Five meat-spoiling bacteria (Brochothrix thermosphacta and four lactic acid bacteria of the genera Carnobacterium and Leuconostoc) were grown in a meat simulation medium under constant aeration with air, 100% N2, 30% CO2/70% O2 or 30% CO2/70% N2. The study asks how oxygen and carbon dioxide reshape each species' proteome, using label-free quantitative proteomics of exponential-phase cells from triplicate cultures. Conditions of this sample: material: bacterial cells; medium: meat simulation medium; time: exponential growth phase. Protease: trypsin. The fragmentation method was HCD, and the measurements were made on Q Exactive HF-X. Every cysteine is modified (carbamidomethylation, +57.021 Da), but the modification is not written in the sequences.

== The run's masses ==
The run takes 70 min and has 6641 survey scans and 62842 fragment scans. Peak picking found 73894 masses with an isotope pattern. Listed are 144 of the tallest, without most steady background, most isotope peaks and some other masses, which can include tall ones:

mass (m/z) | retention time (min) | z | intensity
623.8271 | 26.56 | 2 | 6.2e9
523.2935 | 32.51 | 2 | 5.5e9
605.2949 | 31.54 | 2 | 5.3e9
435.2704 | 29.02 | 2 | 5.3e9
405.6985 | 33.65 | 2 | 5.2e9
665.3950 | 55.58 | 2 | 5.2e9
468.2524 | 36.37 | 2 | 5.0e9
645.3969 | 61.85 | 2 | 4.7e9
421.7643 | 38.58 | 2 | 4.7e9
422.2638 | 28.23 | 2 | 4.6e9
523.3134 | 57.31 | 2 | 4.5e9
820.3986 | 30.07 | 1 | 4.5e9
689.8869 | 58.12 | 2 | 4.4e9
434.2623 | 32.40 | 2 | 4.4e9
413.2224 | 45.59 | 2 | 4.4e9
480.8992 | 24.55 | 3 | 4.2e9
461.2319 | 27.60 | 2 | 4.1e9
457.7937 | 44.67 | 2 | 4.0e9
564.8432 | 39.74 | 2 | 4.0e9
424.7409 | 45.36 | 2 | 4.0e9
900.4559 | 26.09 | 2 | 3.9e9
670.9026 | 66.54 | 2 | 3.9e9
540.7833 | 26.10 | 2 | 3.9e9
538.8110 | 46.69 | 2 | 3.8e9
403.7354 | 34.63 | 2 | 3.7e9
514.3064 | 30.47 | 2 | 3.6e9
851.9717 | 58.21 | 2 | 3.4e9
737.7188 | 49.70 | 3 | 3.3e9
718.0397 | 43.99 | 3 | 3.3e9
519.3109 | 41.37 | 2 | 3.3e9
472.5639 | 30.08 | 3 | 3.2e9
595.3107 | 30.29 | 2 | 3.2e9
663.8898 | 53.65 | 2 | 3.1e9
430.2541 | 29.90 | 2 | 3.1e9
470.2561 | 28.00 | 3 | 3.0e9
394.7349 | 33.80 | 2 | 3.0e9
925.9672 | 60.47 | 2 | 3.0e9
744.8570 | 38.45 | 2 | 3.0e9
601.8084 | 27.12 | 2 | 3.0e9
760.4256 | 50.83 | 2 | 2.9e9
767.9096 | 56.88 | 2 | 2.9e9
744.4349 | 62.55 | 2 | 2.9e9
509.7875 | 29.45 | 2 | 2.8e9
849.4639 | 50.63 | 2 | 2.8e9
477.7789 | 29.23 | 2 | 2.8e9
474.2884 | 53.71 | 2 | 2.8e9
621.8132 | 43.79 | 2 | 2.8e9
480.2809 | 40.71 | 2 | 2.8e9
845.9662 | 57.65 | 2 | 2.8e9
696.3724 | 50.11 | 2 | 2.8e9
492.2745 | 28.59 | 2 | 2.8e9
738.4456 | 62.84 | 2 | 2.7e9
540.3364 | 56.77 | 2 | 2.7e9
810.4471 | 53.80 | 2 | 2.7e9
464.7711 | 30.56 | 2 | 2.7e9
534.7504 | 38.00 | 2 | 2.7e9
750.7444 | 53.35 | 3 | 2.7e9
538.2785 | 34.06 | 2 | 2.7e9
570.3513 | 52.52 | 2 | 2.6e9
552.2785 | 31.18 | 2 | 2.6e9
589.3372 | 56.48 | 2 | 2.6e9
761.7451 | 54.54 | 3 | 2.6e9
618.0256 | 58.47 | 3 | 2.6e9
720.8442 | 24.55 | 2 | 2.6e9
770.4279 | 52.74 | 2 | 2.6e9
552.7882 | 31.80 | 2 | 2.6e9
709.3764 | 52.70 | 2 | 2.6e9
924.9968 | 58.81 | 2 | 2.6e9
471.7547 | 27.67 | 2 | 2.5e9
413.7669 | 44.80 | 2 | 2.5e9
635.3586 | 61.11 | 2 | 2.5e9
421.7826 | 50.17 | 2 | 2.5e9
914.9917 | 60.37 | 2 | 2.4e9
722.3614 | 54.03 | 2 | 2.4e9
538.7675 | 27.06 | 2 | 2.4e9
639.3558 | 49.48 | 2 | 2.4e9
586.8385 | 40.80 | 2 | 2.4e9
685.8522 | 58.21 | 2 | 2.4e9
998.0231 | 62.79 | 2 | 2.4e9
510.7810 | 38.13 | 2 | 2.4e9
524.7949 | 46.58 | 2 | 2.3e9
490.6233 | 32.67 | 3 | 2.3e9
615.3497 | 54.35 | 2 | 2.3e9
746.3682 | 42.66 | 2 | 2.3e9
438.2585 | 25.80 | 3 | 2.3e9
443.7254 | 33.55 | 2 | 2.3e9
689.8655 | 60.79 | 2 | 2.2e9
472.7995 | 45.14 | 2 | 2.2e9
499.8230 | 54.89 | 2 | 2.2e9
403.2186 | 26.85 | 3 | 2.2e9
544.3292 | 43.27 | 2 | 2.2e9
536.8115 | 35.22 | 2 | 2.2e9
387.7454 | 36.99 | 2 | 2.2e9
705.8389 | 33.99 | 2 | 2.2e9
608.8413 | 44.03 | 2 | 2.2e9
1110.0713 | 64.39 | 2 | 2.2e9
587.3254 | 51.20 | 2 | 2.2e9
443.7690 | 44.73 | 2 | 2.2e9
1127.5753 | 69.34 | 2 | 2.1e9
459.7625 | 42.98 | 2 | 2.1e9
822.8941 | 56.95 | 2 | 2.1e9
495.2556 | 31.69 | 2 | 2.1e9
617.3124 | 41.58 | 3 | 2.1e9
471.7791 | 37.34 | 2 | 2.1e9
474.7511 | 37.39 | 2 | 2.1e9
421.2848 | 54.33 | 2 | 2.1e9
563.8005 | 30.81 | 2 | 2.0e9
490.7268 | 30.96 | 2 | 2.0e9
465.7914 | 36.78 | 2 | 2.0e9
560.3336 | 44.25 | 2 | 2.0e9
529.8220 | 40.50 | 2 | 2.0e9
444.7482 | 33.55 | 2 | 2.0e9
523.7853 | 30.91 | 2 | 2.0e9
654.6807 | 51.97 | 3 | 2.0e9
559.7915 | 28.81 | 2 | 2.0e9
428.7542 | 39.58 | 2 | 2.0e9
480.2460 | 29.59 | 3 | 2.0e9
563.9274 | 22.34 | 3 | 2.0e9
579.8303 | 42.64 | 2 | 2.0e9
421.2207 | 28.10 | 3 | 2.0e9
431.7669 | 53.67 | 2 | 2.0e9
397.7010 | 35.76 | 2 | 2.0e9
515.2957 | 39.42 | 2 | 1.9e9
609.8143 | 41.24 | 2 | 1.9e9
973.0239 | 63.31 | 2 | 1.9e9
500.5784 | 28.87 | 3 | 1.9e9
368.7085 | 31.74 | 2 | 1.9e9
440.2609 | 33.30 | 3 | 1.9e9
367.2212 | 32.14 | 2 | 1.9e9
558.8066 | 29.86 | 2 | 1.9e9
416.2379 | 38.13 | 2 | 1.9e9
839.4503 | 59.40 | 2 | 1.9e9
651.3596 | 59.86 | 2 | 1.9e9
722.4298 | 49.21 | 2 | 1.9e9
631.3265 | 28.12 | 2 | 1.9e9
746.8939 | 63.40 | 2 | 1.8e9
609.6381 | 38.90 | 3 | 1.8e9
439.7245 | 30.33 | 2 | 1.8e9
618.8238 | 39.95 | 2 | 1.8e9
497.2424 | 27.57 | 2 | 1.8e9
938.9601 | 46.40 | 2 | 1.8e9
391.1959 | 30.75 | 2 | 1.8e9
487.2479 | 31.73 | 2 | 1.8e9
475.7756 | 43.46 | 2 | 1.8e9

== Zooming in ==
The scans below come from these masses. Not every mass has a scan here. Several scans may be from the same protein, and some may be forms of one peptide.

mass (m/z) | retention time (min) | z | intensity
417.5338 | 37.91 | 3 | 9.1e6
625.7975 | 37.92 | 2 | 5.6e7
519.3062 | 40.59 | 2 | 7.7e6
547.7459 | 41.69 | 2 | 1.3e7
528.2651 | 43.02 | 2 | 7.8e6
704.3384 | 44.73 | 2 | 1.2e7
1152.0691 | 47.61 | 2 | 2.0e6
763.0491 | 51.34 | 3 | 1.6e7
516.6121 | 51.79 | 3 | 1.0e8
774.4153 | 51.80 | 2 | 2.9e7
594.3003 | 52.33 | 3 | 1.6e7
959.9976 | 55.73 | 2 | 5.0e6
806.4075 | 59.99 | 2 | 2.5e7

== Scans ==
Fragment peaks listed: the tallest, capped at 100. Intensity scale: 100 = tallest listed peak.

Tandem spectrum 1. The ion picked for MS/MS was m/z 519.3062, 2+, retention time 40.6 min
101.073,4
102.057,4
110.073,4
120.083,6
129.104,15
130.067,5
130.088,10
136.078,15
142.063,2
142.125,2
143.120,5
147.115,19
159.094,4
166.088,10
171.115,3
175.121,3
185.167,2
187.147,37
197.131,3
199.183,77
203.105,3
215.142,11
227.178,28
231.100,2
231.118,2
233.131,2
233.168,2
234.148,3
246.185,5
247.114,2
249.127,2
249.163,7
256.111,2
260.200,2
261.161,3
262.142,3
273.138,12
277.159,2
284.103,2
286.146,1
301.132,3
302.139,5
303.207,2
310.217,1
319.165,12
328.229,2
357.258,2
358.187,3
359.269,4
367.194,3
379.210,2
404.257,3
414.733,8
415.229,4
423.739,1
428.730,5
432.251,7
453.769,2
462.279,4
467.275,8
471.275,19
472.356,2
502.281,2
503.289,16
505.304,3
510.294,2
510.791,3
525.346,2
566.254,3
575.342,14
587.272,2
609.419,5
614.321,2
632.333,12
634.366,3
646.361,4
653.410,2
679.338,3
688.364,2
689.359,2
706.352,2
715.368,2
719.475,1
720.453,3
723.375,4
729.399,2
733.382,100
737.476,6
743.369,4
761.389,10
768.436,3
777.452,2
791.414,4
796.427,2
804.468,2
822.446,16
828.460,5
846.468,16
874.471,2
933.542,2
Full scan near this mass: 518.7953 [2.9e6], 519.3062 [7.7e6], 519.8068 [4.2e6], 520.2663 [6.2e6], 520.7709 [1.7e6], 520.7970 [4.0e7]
Top hit: NWQHILVK
Estimated probability: 85%
Lower-ranked matches: NWQHLLVK (5%)
Protein: Transketolase (tkt, A0AAW9JZU0)
What each peak is (top candidate):
ion	m/z
y1	147.12
y2	246.19
y3	359.27
y4	472.36
y5	609.42
y6	737.48
y7^2+	462.28
b2	301.13
b4	566.25
b5	679.34
y1-H2O	129.10
y1-NH3	130.09
y6-NH3	720.45
y7-NH3^2+	453.77
b2-NH3	284.10
b7-NH3	874.47
a2	273.14
precursor-H2O^2+	510.29
precursor-NH3^2+	510.79
Q immonium	101.07
H immonium	110.07
W immonium	159.09

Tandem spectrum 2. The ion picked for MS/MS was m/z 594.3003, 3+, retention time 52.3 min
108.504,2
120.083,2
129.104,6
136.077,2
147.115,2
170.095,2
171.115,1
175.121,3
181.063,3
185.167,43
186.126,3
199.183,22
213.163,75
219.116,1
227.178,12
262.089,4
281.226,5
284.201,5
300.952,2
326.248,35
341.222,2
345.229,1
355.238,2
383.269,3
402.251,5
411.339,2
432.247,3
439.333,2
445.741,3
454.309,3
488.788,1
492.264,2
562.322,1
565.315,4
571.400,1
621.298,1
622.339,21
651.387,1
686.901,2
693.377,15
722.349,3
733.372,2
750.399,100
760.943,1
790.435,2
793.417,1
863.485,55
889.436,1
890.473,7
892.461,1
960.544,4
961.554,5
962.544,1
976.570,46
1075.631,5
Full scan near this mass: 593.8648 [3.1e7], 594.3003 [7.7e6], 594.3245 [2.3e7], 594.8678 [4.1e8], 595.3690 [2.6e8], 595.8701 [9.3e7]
Top hit: SMLHLSGYAVTMDDLK
Estimated probability: 75%
Lower-ranked matches: none
Protein: Transketolase (tkt, A0AAW9JZU0), if the peptide is right
What each peak is:
ion	m/z
y1	147.12
y5	621.30
y6	722.35
y8	892.46
b8	889.44
y1-H2O	129.10
Y immonium	136.08

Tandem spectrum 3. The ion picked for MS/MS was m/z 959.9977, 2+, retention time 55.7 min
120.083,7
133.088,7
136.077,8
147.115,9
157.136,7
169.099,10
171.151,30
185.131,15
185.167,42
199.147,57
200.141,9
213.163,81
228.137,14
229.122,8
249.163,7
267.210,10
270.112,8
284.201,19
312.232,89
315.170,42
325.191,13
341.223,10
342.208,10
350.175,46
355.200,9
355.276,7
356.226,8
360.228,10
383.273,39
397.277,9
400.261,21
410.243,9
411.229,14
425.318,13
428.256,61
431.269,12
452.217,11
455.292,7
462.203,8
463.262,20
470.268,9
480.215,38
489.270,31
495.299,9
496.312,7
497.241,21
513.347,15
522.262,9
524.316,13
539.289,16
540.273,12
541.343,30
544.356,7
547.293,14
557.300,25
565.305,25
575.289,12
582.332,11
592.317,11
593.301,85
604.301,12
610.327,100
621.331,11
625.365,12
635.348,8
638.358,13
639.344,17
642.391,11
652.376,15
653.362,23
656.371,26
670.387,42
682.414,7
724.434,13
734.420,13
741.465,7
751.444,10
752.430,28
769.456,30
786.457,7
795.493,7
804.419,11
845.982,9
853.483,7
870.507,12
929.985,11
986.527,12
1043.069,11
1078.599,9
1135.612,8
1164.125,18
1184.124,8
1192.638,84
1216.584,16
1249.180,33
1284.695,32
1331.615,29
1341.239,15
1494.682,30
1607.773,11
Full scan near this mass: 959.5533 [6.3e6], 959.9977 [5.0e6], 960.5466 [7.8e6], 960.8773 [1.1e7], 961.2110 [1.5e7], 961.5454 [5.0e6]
Top hit: LVVLYDSN(-nh3)DISLDGPTSK
Estimated probability: 70%
Lower-ranked matches: none
Protein: Transketolase (tkt, A0AAW9JZU0), if the peptide is right
What each peak is:
ion	m/z
y1	147.12
y5	489.27
y6	604.30
y8	804.42
y12	1216.58
y13	1331.62
y14	1494.68
y15	1607.77
b2	213.16
b3	312.23
b4	425.32
a2	185.17
Y immonium	136.08

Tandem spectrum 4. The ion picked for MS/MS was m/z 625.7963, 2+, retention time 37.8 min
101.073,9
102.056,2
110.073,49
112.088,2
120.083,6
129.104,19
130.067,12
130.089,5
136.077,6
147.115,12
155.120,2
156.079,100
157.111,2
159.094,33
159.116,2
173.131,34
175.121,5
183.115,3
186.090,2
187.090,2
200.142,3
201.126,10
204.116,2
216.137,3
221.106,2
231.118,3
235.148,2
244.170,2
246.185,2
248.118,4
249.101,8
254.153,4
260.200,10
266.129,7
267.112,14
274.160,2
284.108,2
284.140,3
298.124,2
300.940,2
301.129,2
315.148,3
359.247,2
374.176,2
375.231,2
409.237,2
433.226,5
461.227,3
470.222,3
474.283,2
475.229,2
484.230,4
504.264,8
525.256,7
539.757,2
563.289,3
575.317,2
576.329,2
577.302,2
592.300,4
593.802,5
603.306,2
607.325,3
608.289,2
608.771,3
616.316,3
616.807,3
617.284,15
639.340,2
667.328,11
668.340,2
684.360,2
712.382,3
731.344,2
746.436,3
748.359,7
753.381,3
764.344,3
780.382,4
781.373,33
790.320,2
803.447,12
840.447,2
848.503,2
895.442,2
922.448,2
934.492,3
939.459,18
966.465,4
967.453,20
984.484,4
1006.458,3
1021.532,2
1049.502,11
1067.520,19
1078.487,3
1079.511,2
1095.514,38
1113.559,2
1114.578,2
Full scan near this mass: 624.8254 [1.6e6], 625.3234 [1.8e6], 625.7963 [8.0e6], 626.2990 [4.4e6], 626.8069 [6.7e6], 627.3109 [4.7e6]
Top hit: RFEAYNWQH
Estimated probability: 99%
Lower-ranked matches: none
Protein: Transketolase (tkt, A0AAW9JZU0)
What each peak is:
ion	m/z
y1	156.08
y2	284.14
y3	470.22
b3	433.23
b4	504.26
b5	667.33
b6	781.37
b7	967.45
b7^2+	484.23
b8	1095.51
y2-H2O	266.13
y2-NH3	267.11
b6-NH3	764.34
b7-H2O^2+	475.23
b8-NH3	1078.49
a6	753.38
a7	939.46
a8	1067.52
precursor-NH3^2+	617.28
internal-WQ	315.15
Q immonium	101.07
E immonium	102.06
H immonium	110.07
R-NH3 immonium	112.09
F immonium	120.08
Y immonium	136.08
W immonium	159.09

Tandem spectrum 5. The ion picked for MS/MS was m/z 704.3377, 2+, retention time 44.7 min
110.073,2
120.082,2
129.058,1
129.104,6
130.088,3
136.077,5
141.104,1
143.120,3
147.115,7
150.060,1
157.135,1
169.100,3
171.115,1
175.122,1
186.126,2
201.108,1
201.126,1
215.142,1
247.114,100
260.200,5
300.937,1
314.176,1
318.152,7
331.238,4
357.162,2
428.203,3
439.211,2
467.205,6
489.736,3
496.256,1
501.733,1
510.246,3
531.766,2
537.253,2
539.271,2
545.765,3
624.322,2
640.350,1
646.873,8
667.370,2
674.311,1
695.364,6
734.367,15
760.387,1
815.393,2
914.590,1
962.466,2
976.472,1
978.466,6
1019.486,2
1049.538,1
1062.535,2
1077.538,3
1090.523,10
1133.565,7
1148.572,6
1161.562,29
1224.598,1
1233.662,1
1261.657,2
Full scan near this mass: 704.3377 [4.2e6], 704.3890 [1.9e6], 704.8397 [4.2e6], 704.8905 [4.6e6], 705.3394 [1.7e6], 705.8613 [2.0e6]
Top hit: ANSGHPGLPMGAAPM
Estimated probability: 99%
Lower-ranked matches: none
Protein: Transketolase (tkt, A0AAW9JZU0)
What each peak is:
ion	m/z
y1	150.06
y2	247.11
y3	318.15
y7	674.31
b5	467.21
b8	734.37
b10	962.47
b11	1019.49
b11^2+	510.25
b12	1090.52
b12^2+	545.77
b13	1161.56
b11-NH3^2+	501.73
b12-NH3^2+	537.25
a5	439.21
a12	1062.54
a13	1133.57
internal-AP-CO	141.10
internal-GL-CO	143.12
internal-AP	169.10
internal-GL	171.12
internal-PMGA	357.16
internal-PMGAA	428.20
H immonium	110.07

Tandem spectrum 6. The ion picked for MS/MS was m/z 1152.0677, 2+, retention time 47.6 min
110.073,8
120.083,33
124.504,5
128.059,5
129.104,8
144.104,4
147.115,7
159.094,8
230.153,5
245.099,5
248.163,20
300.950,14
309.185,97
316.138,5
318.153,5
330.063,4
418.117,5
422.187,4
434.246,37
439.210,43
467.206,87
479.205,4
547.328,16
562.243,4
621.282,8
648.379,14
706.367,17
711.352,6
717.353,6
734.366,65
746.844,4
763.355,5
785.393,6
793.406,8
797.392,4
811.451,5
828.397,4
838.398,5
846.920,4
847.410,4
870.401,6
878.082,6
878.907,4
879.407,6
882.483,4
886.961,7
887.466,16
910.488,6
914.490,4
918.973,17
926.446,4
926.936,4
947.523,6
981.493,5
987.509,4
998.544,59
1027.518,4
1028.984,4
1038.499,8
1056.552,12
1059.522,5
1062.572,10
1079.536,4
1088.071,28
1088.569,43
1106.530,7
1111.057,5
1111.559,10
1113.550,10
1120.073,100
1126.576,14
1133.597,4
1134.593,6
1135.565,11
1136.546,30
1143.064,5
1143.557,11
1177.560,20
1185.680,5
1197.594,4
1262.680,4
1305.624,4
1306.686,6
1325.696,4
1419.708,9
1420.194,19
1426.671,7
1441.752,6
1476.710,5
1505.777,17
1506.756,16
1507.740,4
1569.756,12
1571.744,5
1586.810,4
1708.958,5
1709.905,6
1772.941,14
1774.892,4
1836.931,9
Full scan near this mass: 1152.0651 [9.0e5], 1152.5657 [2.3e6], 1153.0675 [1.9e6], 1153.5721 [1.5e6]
Compared with scan 5, the neutral mass is about 895.46 Da heavier. Shared peaks include that scan's b5 and b8. Moved by the same mass: that scan's y7 to 1569.76 (y14 here).
Top hit: ANSGHPGLPM(ox)GAAPM(ox)AYTLWTK
Estimated probability: 99%
Lower-ranked matches: none
Protein: Transketolase (tkt, A0AAW9JZU0)
What each peak is:
ion	m/z
y1	147.12
y2	248.16
y3	434.25
y4	547.33
y5	648.38
y6	811.45
y7	882.48
y9	1126.58
y10	1197.59
y14	1569.76
y14^2+	785.39
y17	1836.93
y17^2+	918.97
y18^2+	987.51
y20^2+	1059.52
b5	467.21
b7	621.28
b8	734.37
b12	1106.53
b13	1177.56
b16^2+	746.84
b18^2+	878.91
y1-H2O	129.10
y2-H2O	230.15
y9-CH4SO	1062.57
y17-CH4SO^2+	886.96
y20-CH4SO^2+	1027.52
b13-CH4SO	1113.55
b18-NH3^2+	870.40
b19-H2O^2+	926.45
b19-NH3^2+	926.94
a5	439.21
precursor-CH4SO^2+	1120.07
precursor-H2O^2+	1143.06
precursor-NH3^2+	1143.56
internal-APM(ox)	316.14
internal-PM(ox)AY	479.21
H immonium	110.07
W immonium	159.09
b18^2+ 13C	879.41

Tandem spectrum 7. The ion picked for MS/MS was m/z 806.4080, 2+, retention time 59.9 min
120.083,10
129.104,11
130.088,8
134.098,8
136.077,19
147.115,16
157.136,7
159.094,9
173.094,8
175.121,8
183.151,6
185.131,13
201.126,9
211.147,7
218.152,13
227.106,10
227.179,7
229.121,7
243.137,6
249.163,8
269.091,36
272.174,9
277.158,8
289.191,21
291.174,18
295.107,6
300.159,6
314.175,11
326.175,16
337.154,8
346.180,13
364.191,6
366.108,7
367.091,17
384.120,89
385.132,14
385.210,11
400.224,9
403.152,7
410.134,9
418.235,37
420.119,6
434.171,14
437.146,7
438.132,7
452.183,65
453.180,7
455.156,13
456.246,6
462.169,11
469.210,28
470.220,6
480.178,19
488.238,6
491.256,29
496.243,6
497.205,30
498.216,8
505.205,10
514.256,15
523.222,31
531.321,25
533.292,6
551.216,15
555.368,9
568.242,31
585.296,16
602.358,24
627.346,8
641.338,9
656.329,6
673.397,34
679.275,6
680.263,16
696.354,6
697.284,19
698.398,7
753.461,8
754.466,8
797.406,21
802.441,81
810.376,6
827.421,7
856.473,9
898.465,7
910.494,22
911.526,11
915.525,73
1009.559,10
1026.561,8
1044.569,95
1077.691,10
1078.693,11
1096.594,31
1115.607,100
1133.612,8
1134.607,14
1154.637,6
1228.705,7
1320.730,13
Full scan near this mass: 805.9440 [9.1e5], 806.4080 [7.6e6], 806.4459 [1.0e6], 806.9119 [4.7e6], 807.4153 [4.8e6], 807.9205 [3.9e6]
Top hit: D(-h2o)GNDLAEIEAAIEAAK
Estimated probability: 80%
Lower-ranked matches: DGND(-h2o)LAEIEAAIEAAK (5%)
Protein: Transketolase (tkt, A0AAW9JZU0)
What each peak is (top candidate):
ion	m/z
y1	147.12
y2	218.15
y3	289.19
y4	418.24
y5	531.32
y6	602.36
y7	673.40
y8	802.44
y9	915.53
y10	1044.57
y11	1115.61
y12	1228.71
b3	269.09
b4	384.12
b5	497.21
b6	568.24
b7	697.28
b8	810.38
y1-H2O	129.10
y1-NH3	130.09
y2-NH3	201.13
y4-H2O	400.22
y10-H2O	1026.56
b4-H2O	366.11
b4-NH3	367.09
b5-NH3	480.18
b6-NH3	551.22
b7-H2O	679.28
b7-NH3	680.26
a5	469.21
precursor-H2O^2+	797.41
internal-LA-CO	157.14
internal-LA	185.13
internal-DL	229.12
internal-EI	243.14
internal-DLA	300.16
internal-LAE	314.18
internal-IEAA	385.21

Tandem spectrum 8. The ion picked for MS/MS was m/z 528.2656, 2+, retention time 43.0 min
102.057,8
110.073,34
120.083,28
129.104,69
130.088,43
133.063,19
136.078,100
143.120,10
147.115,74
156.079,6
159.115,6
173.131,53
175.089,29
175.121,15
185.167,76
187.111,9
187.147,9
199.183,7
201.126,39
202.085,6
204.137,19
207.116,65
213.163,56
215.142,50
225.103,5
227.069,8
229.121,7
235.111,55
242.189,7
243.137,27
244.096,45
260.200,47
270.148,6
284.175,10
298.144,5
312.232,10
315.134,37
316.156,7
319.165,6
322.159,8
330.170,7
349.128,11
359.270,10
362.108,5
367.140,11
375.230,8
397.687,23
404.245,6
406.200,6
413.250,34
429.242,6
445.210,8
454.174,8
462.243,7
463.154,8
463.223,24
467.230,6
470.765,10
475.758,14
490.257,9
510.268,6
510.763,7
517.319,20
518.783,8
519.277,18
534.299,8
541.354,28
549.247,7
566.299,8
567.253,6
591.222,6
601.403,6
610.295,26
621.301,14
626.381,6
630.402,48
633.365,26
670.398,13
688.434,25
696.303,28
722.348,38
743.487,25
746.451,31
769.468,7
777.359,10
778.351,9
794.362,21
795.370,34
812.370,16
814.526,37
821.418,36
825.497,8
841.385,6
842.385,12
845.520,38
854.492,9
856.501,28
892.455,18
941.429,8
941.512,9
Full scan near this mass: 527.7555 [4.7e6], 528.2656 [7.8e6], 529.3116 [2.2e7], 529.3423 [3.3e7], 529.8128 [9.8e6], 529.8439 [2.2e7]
Top hit: YAVTMDDLK
Estimated probability: 99%
Lower-ranked matches: none
Protein: Transketolase (tkt, A0AAW9JZU0)
What each peak is:
ion	m/z
y1	147.12
y2	260.20
y3	375.23
y4	490.26
y5	621.30
y6	722.35
y7	821.42
y8	892.46
b2	235.11
y1-H2O	129.10
y1-NH3	130.09
y2-H2O	242.19
a2	207.12
internal-MDD	362.11
internal-TMDD	463.15
Y immonium	136.08

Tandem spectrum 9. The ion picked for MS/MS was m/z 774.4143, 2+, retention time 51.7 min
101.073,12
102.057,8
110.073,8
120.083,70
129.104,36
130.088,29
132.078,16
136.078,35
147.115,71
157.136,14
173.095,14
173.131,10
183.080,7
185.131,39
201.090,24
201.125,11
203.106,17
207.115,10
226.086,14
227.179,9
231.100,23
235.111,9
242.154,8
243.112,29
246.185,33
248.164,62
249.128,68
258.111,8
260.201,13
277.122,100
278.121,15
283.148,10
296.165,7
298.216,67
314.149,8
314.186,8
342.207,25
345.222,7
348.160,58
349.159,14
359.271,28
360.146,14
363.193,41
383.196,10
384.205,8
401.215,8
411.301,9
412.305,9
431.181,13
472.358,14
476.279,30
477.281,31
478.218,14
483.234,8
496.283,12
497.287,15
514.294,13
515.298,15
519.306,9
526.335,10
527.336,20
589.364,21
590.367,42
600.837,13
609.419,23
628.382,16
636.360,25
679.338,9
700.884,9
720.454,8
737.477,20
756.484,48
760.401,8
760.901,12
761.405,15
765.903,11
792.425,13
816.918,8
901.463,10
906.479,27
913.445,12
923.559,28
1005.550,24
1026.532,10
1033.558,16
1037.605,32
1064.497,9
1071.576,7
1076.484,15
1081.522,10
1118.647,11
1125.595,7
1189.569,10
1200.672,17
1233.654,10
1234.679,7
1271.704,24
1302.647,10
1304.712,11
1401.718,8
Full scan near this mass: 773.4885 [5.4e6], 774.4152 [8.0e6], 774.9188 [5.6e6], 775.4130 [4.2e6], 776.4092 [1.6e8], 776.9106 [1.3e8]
Compared with scan 1, the neutral mass is about 510.22 Da heavier. Recurring here: scan 1's y1, y2, y3, y4, y5 and y6. Moved by the same mass: that scan's b4 to 1076.48 (b8 here), b5 to 1189.57 (b9 here).
Top hit: FEAYNWQHILVK
Estimated probability: 99%
Lower-ranked matches: none
Protein: Transketolase (tkt, A0AAW9JZU0)
What each peak is:
ion	m/z
y1	147.12
y2	246.19
y3	359.27
y4	472.36
y5	609.42
y6	737.48
y7	923.56
y8	1037.61
y8^2+	519.31
y9	1200.67
y9^2+	600.84
y10	1271.70
y10^2+	636.36
y11^2+	700.88
b2	277.12
b3	348.16
b8	1076.48
b9	1189.57
b10	1302.65
b11	1401.72
y1-H2O	129.10
y1-NH3	130.09
y6-NH3	720.45
a2	249.13
precursor-NH3^2+	765.90
Q immonium	101.07
E immonium	102.06
H immonium	110.07
F immonium	120.08
Y immonium	136.08
Apparently also in the isolation window: TEEALVNQDAFALK (2+), giving b2 231.10, y2 260.20, b3 360.15, b4 431.18, y8 906.48, y9 1005.55

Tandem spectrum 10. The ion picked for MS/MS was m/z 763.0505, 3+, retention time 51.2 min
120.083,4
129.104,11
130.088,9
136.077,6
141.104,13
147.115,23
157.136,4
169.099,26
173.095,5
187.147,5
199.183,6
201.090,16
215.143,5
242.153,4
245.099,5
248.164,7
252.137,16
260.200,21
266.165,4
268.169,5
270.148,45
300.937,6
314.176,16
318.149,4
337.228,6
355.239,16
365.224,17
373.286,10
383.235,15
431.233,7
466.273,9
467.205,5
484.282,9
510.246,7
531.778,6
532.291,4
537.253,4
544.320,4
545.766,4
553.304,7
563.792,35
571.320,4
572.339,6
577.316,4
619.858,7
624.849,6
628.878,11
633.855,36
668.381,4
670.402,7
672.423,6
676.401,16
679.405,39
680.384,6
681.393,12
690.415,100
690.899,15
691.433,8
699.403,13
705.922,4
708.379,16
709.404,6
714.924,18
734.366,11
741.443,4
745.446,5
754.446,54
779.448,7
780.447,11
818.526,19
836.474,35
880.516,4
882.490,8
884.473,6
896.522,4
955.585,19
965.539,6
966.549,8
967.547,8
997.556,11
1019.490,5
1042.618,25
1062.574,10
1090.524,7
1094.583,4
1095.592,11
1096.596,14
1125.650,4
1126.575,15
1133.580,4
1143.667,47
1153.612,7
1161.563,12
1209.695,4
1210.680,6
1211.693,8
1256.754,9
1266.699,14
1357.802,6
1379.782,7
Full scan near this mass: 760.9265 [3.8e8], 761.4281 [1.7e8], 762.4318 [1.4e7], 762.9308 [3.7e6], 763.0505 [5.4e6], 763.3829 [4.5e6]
Relative to scan 6, this peptide measures about 15.99 Da lighter. Recurring here: scan 6's b5, b8, y1, y2, y7 and y9. Shifted by that mass: that scan's b12 to 1090.52, b13 to 1161.56.
Top hit: ANSGHPGLPMGAAPM(ox)AYTLWTK
Estimated probability: 90%
Lower-ranked matches: none
Protein: Transketolase (tkt, A0AAW9JZU0)
What each peak is:
ion	m/z
y1	147.12
y2	248.16
y7	882.49
y9	1126.58
y9^2+	563.79
b5	467.21
b8	734.37
b11	1019.49
b11^2+	510.25
b12	1090.52
b12^2+	545.77
b13	1161.56
y1-H2O	129.10
y1-NH3	130.09
y9-CH4SO	1062.57
b12-NH3^2+	537.25
Y immonium	136.08

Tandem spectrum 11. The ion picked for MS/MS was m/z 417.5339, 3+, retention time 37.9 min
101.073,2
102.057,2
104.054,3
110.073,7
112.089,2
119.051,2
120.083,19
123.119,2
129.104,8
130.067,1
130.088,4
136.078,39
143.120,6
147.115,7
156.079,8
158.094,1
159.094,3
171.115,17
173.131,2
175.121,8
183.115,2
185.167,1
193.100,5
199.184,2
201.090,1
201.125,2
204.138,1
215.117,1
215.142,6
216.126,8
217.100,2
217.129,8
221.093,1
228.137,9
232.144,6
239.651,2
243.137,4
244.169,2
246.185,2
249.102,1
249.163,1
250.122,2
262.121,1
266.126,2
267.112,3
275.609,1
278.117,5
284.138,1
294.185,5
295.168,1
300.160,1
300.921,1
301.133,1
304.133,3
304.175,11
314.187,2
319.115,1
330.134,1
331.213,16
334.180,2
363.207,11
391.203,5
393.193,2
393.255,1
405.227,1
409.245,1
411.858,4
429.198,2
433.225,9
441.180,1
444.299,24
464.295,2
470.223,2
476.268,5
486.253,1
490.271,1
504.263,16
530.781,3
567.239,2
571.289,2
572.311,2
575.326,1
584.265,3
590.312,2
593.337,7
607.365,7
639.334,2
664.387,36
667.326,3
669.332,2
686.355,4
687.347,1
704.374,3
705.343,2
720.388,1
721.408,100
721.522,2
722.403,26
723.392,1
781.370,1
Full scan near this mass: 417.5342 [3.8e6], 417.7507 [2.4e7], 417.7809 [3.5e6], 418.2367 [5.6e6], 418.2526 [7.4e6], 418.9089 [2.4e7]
Same neutral mass as scan 4, in a different charge state and at about the same time. Shared peaks include that scan's b3, b4, b5, b6, y1, y2 and y3.
Top hit: RFEAYNWQH
Estimated probability: 95%
Lower-ranked matches: none
Protein: Transketolase (tkt, A0AAW9JZU0)
What each peak is:
ion	m/z
y1	156.08
y2	284.14
y3	470.22
y4	584.27
b2	304.18
b3	433.23
b4	504.26
b5	667.33
b6	781.37
y2-H2O	266.13
y2-NH3	267.11
y4-NH3	567.24
b4-H2O	486.25
a3	405.23
a4	476.27
a5	639.33
precursor-NH3^3+	411.86
Q immonium	101.07
E immonium	102.06
H immonium	110.07
R-NH3 immonium	112.09
F immonium	120.08
Y immonium	136.08
W immonium	159.09

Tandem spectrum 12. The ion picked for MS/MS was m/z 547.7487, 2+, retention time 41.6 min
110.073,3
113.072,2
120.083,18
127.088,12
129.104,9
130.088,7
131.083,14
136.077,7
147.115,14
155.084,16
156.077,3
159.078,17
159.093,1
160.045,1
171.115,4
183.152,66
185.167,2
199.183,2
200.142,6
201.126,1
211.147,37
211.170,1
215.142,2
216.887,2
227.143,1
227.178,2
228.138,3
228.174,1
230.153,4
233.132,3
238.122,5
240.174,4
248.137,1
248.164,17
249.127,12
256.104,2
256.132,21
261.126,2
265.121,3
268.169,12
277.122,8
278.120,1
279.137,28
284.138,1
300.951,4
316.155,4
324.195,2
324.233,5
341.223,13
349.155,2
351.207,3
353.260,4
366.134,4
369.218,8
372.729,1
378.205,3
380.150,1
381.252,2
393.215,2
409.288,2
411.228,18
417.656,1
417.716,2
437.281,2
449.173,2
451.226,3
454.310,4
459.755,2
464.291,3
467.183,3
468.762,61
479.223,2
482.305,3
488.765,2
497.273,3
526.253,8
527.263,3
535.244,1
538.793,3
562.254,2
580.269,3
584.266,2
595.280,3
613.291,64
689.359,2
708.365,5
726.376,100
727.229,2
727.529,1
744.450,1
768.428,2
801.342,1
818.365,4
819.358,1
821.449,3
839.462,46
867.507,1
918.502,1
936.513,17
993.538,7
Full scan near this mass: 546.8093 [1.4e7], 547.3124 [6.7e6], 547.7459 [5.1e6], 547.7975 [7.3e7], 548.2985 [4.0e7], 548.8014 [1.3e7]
Top hit: not identified

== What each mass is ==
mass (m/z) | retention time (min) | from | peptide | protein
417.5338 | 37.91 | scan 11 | RFEAYNWQH | tkt
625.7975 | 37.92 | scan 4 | RFEAYNWQH | tkt
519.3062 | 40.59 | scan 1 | NWQHILVK | tkt
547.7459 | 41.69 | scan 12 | no label | -
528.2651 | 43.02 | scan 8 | YAVTMDDLK | tkt
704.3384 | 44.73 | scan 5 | ANSGHPGLPMGAAPM | tkt
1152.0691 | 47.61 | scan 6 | ANSGHPGLPM(ox)GAAPM(ox)AYTLWTK | tkt
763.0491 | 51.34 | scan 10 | ANSGHPGLPMGAAPM(ox)AYTLWTK | tkt
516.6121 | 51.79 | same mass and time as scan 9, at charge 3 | FEAYNWQHILVK | tkt
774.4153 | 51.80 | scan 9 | FEAYNWQHILVK | tkt
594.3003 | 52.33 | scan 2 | SMLHLSGYAVTMDDLK (uncertain) | tkt, if the peptide is right
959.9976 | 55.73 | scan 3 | LVVLYDSN(-nh3)DISLDGPTSK (uncertain) | tkt, if the peptide is right
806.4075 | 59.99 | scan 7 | D(-h2o)GNDLAEIEAAIEAAK (site uncertain) | tkt

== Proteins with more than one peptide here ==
- Scans 1, 4, 5, 6, 7, 8, 9, 10 and 11: 7 peptides of Transketolase (tkt, A0AAW9JZU0). These scans cover residues 24-45, 82-90 and 206-234 of its 663 residues. Scans 2 and 3 may belong here too.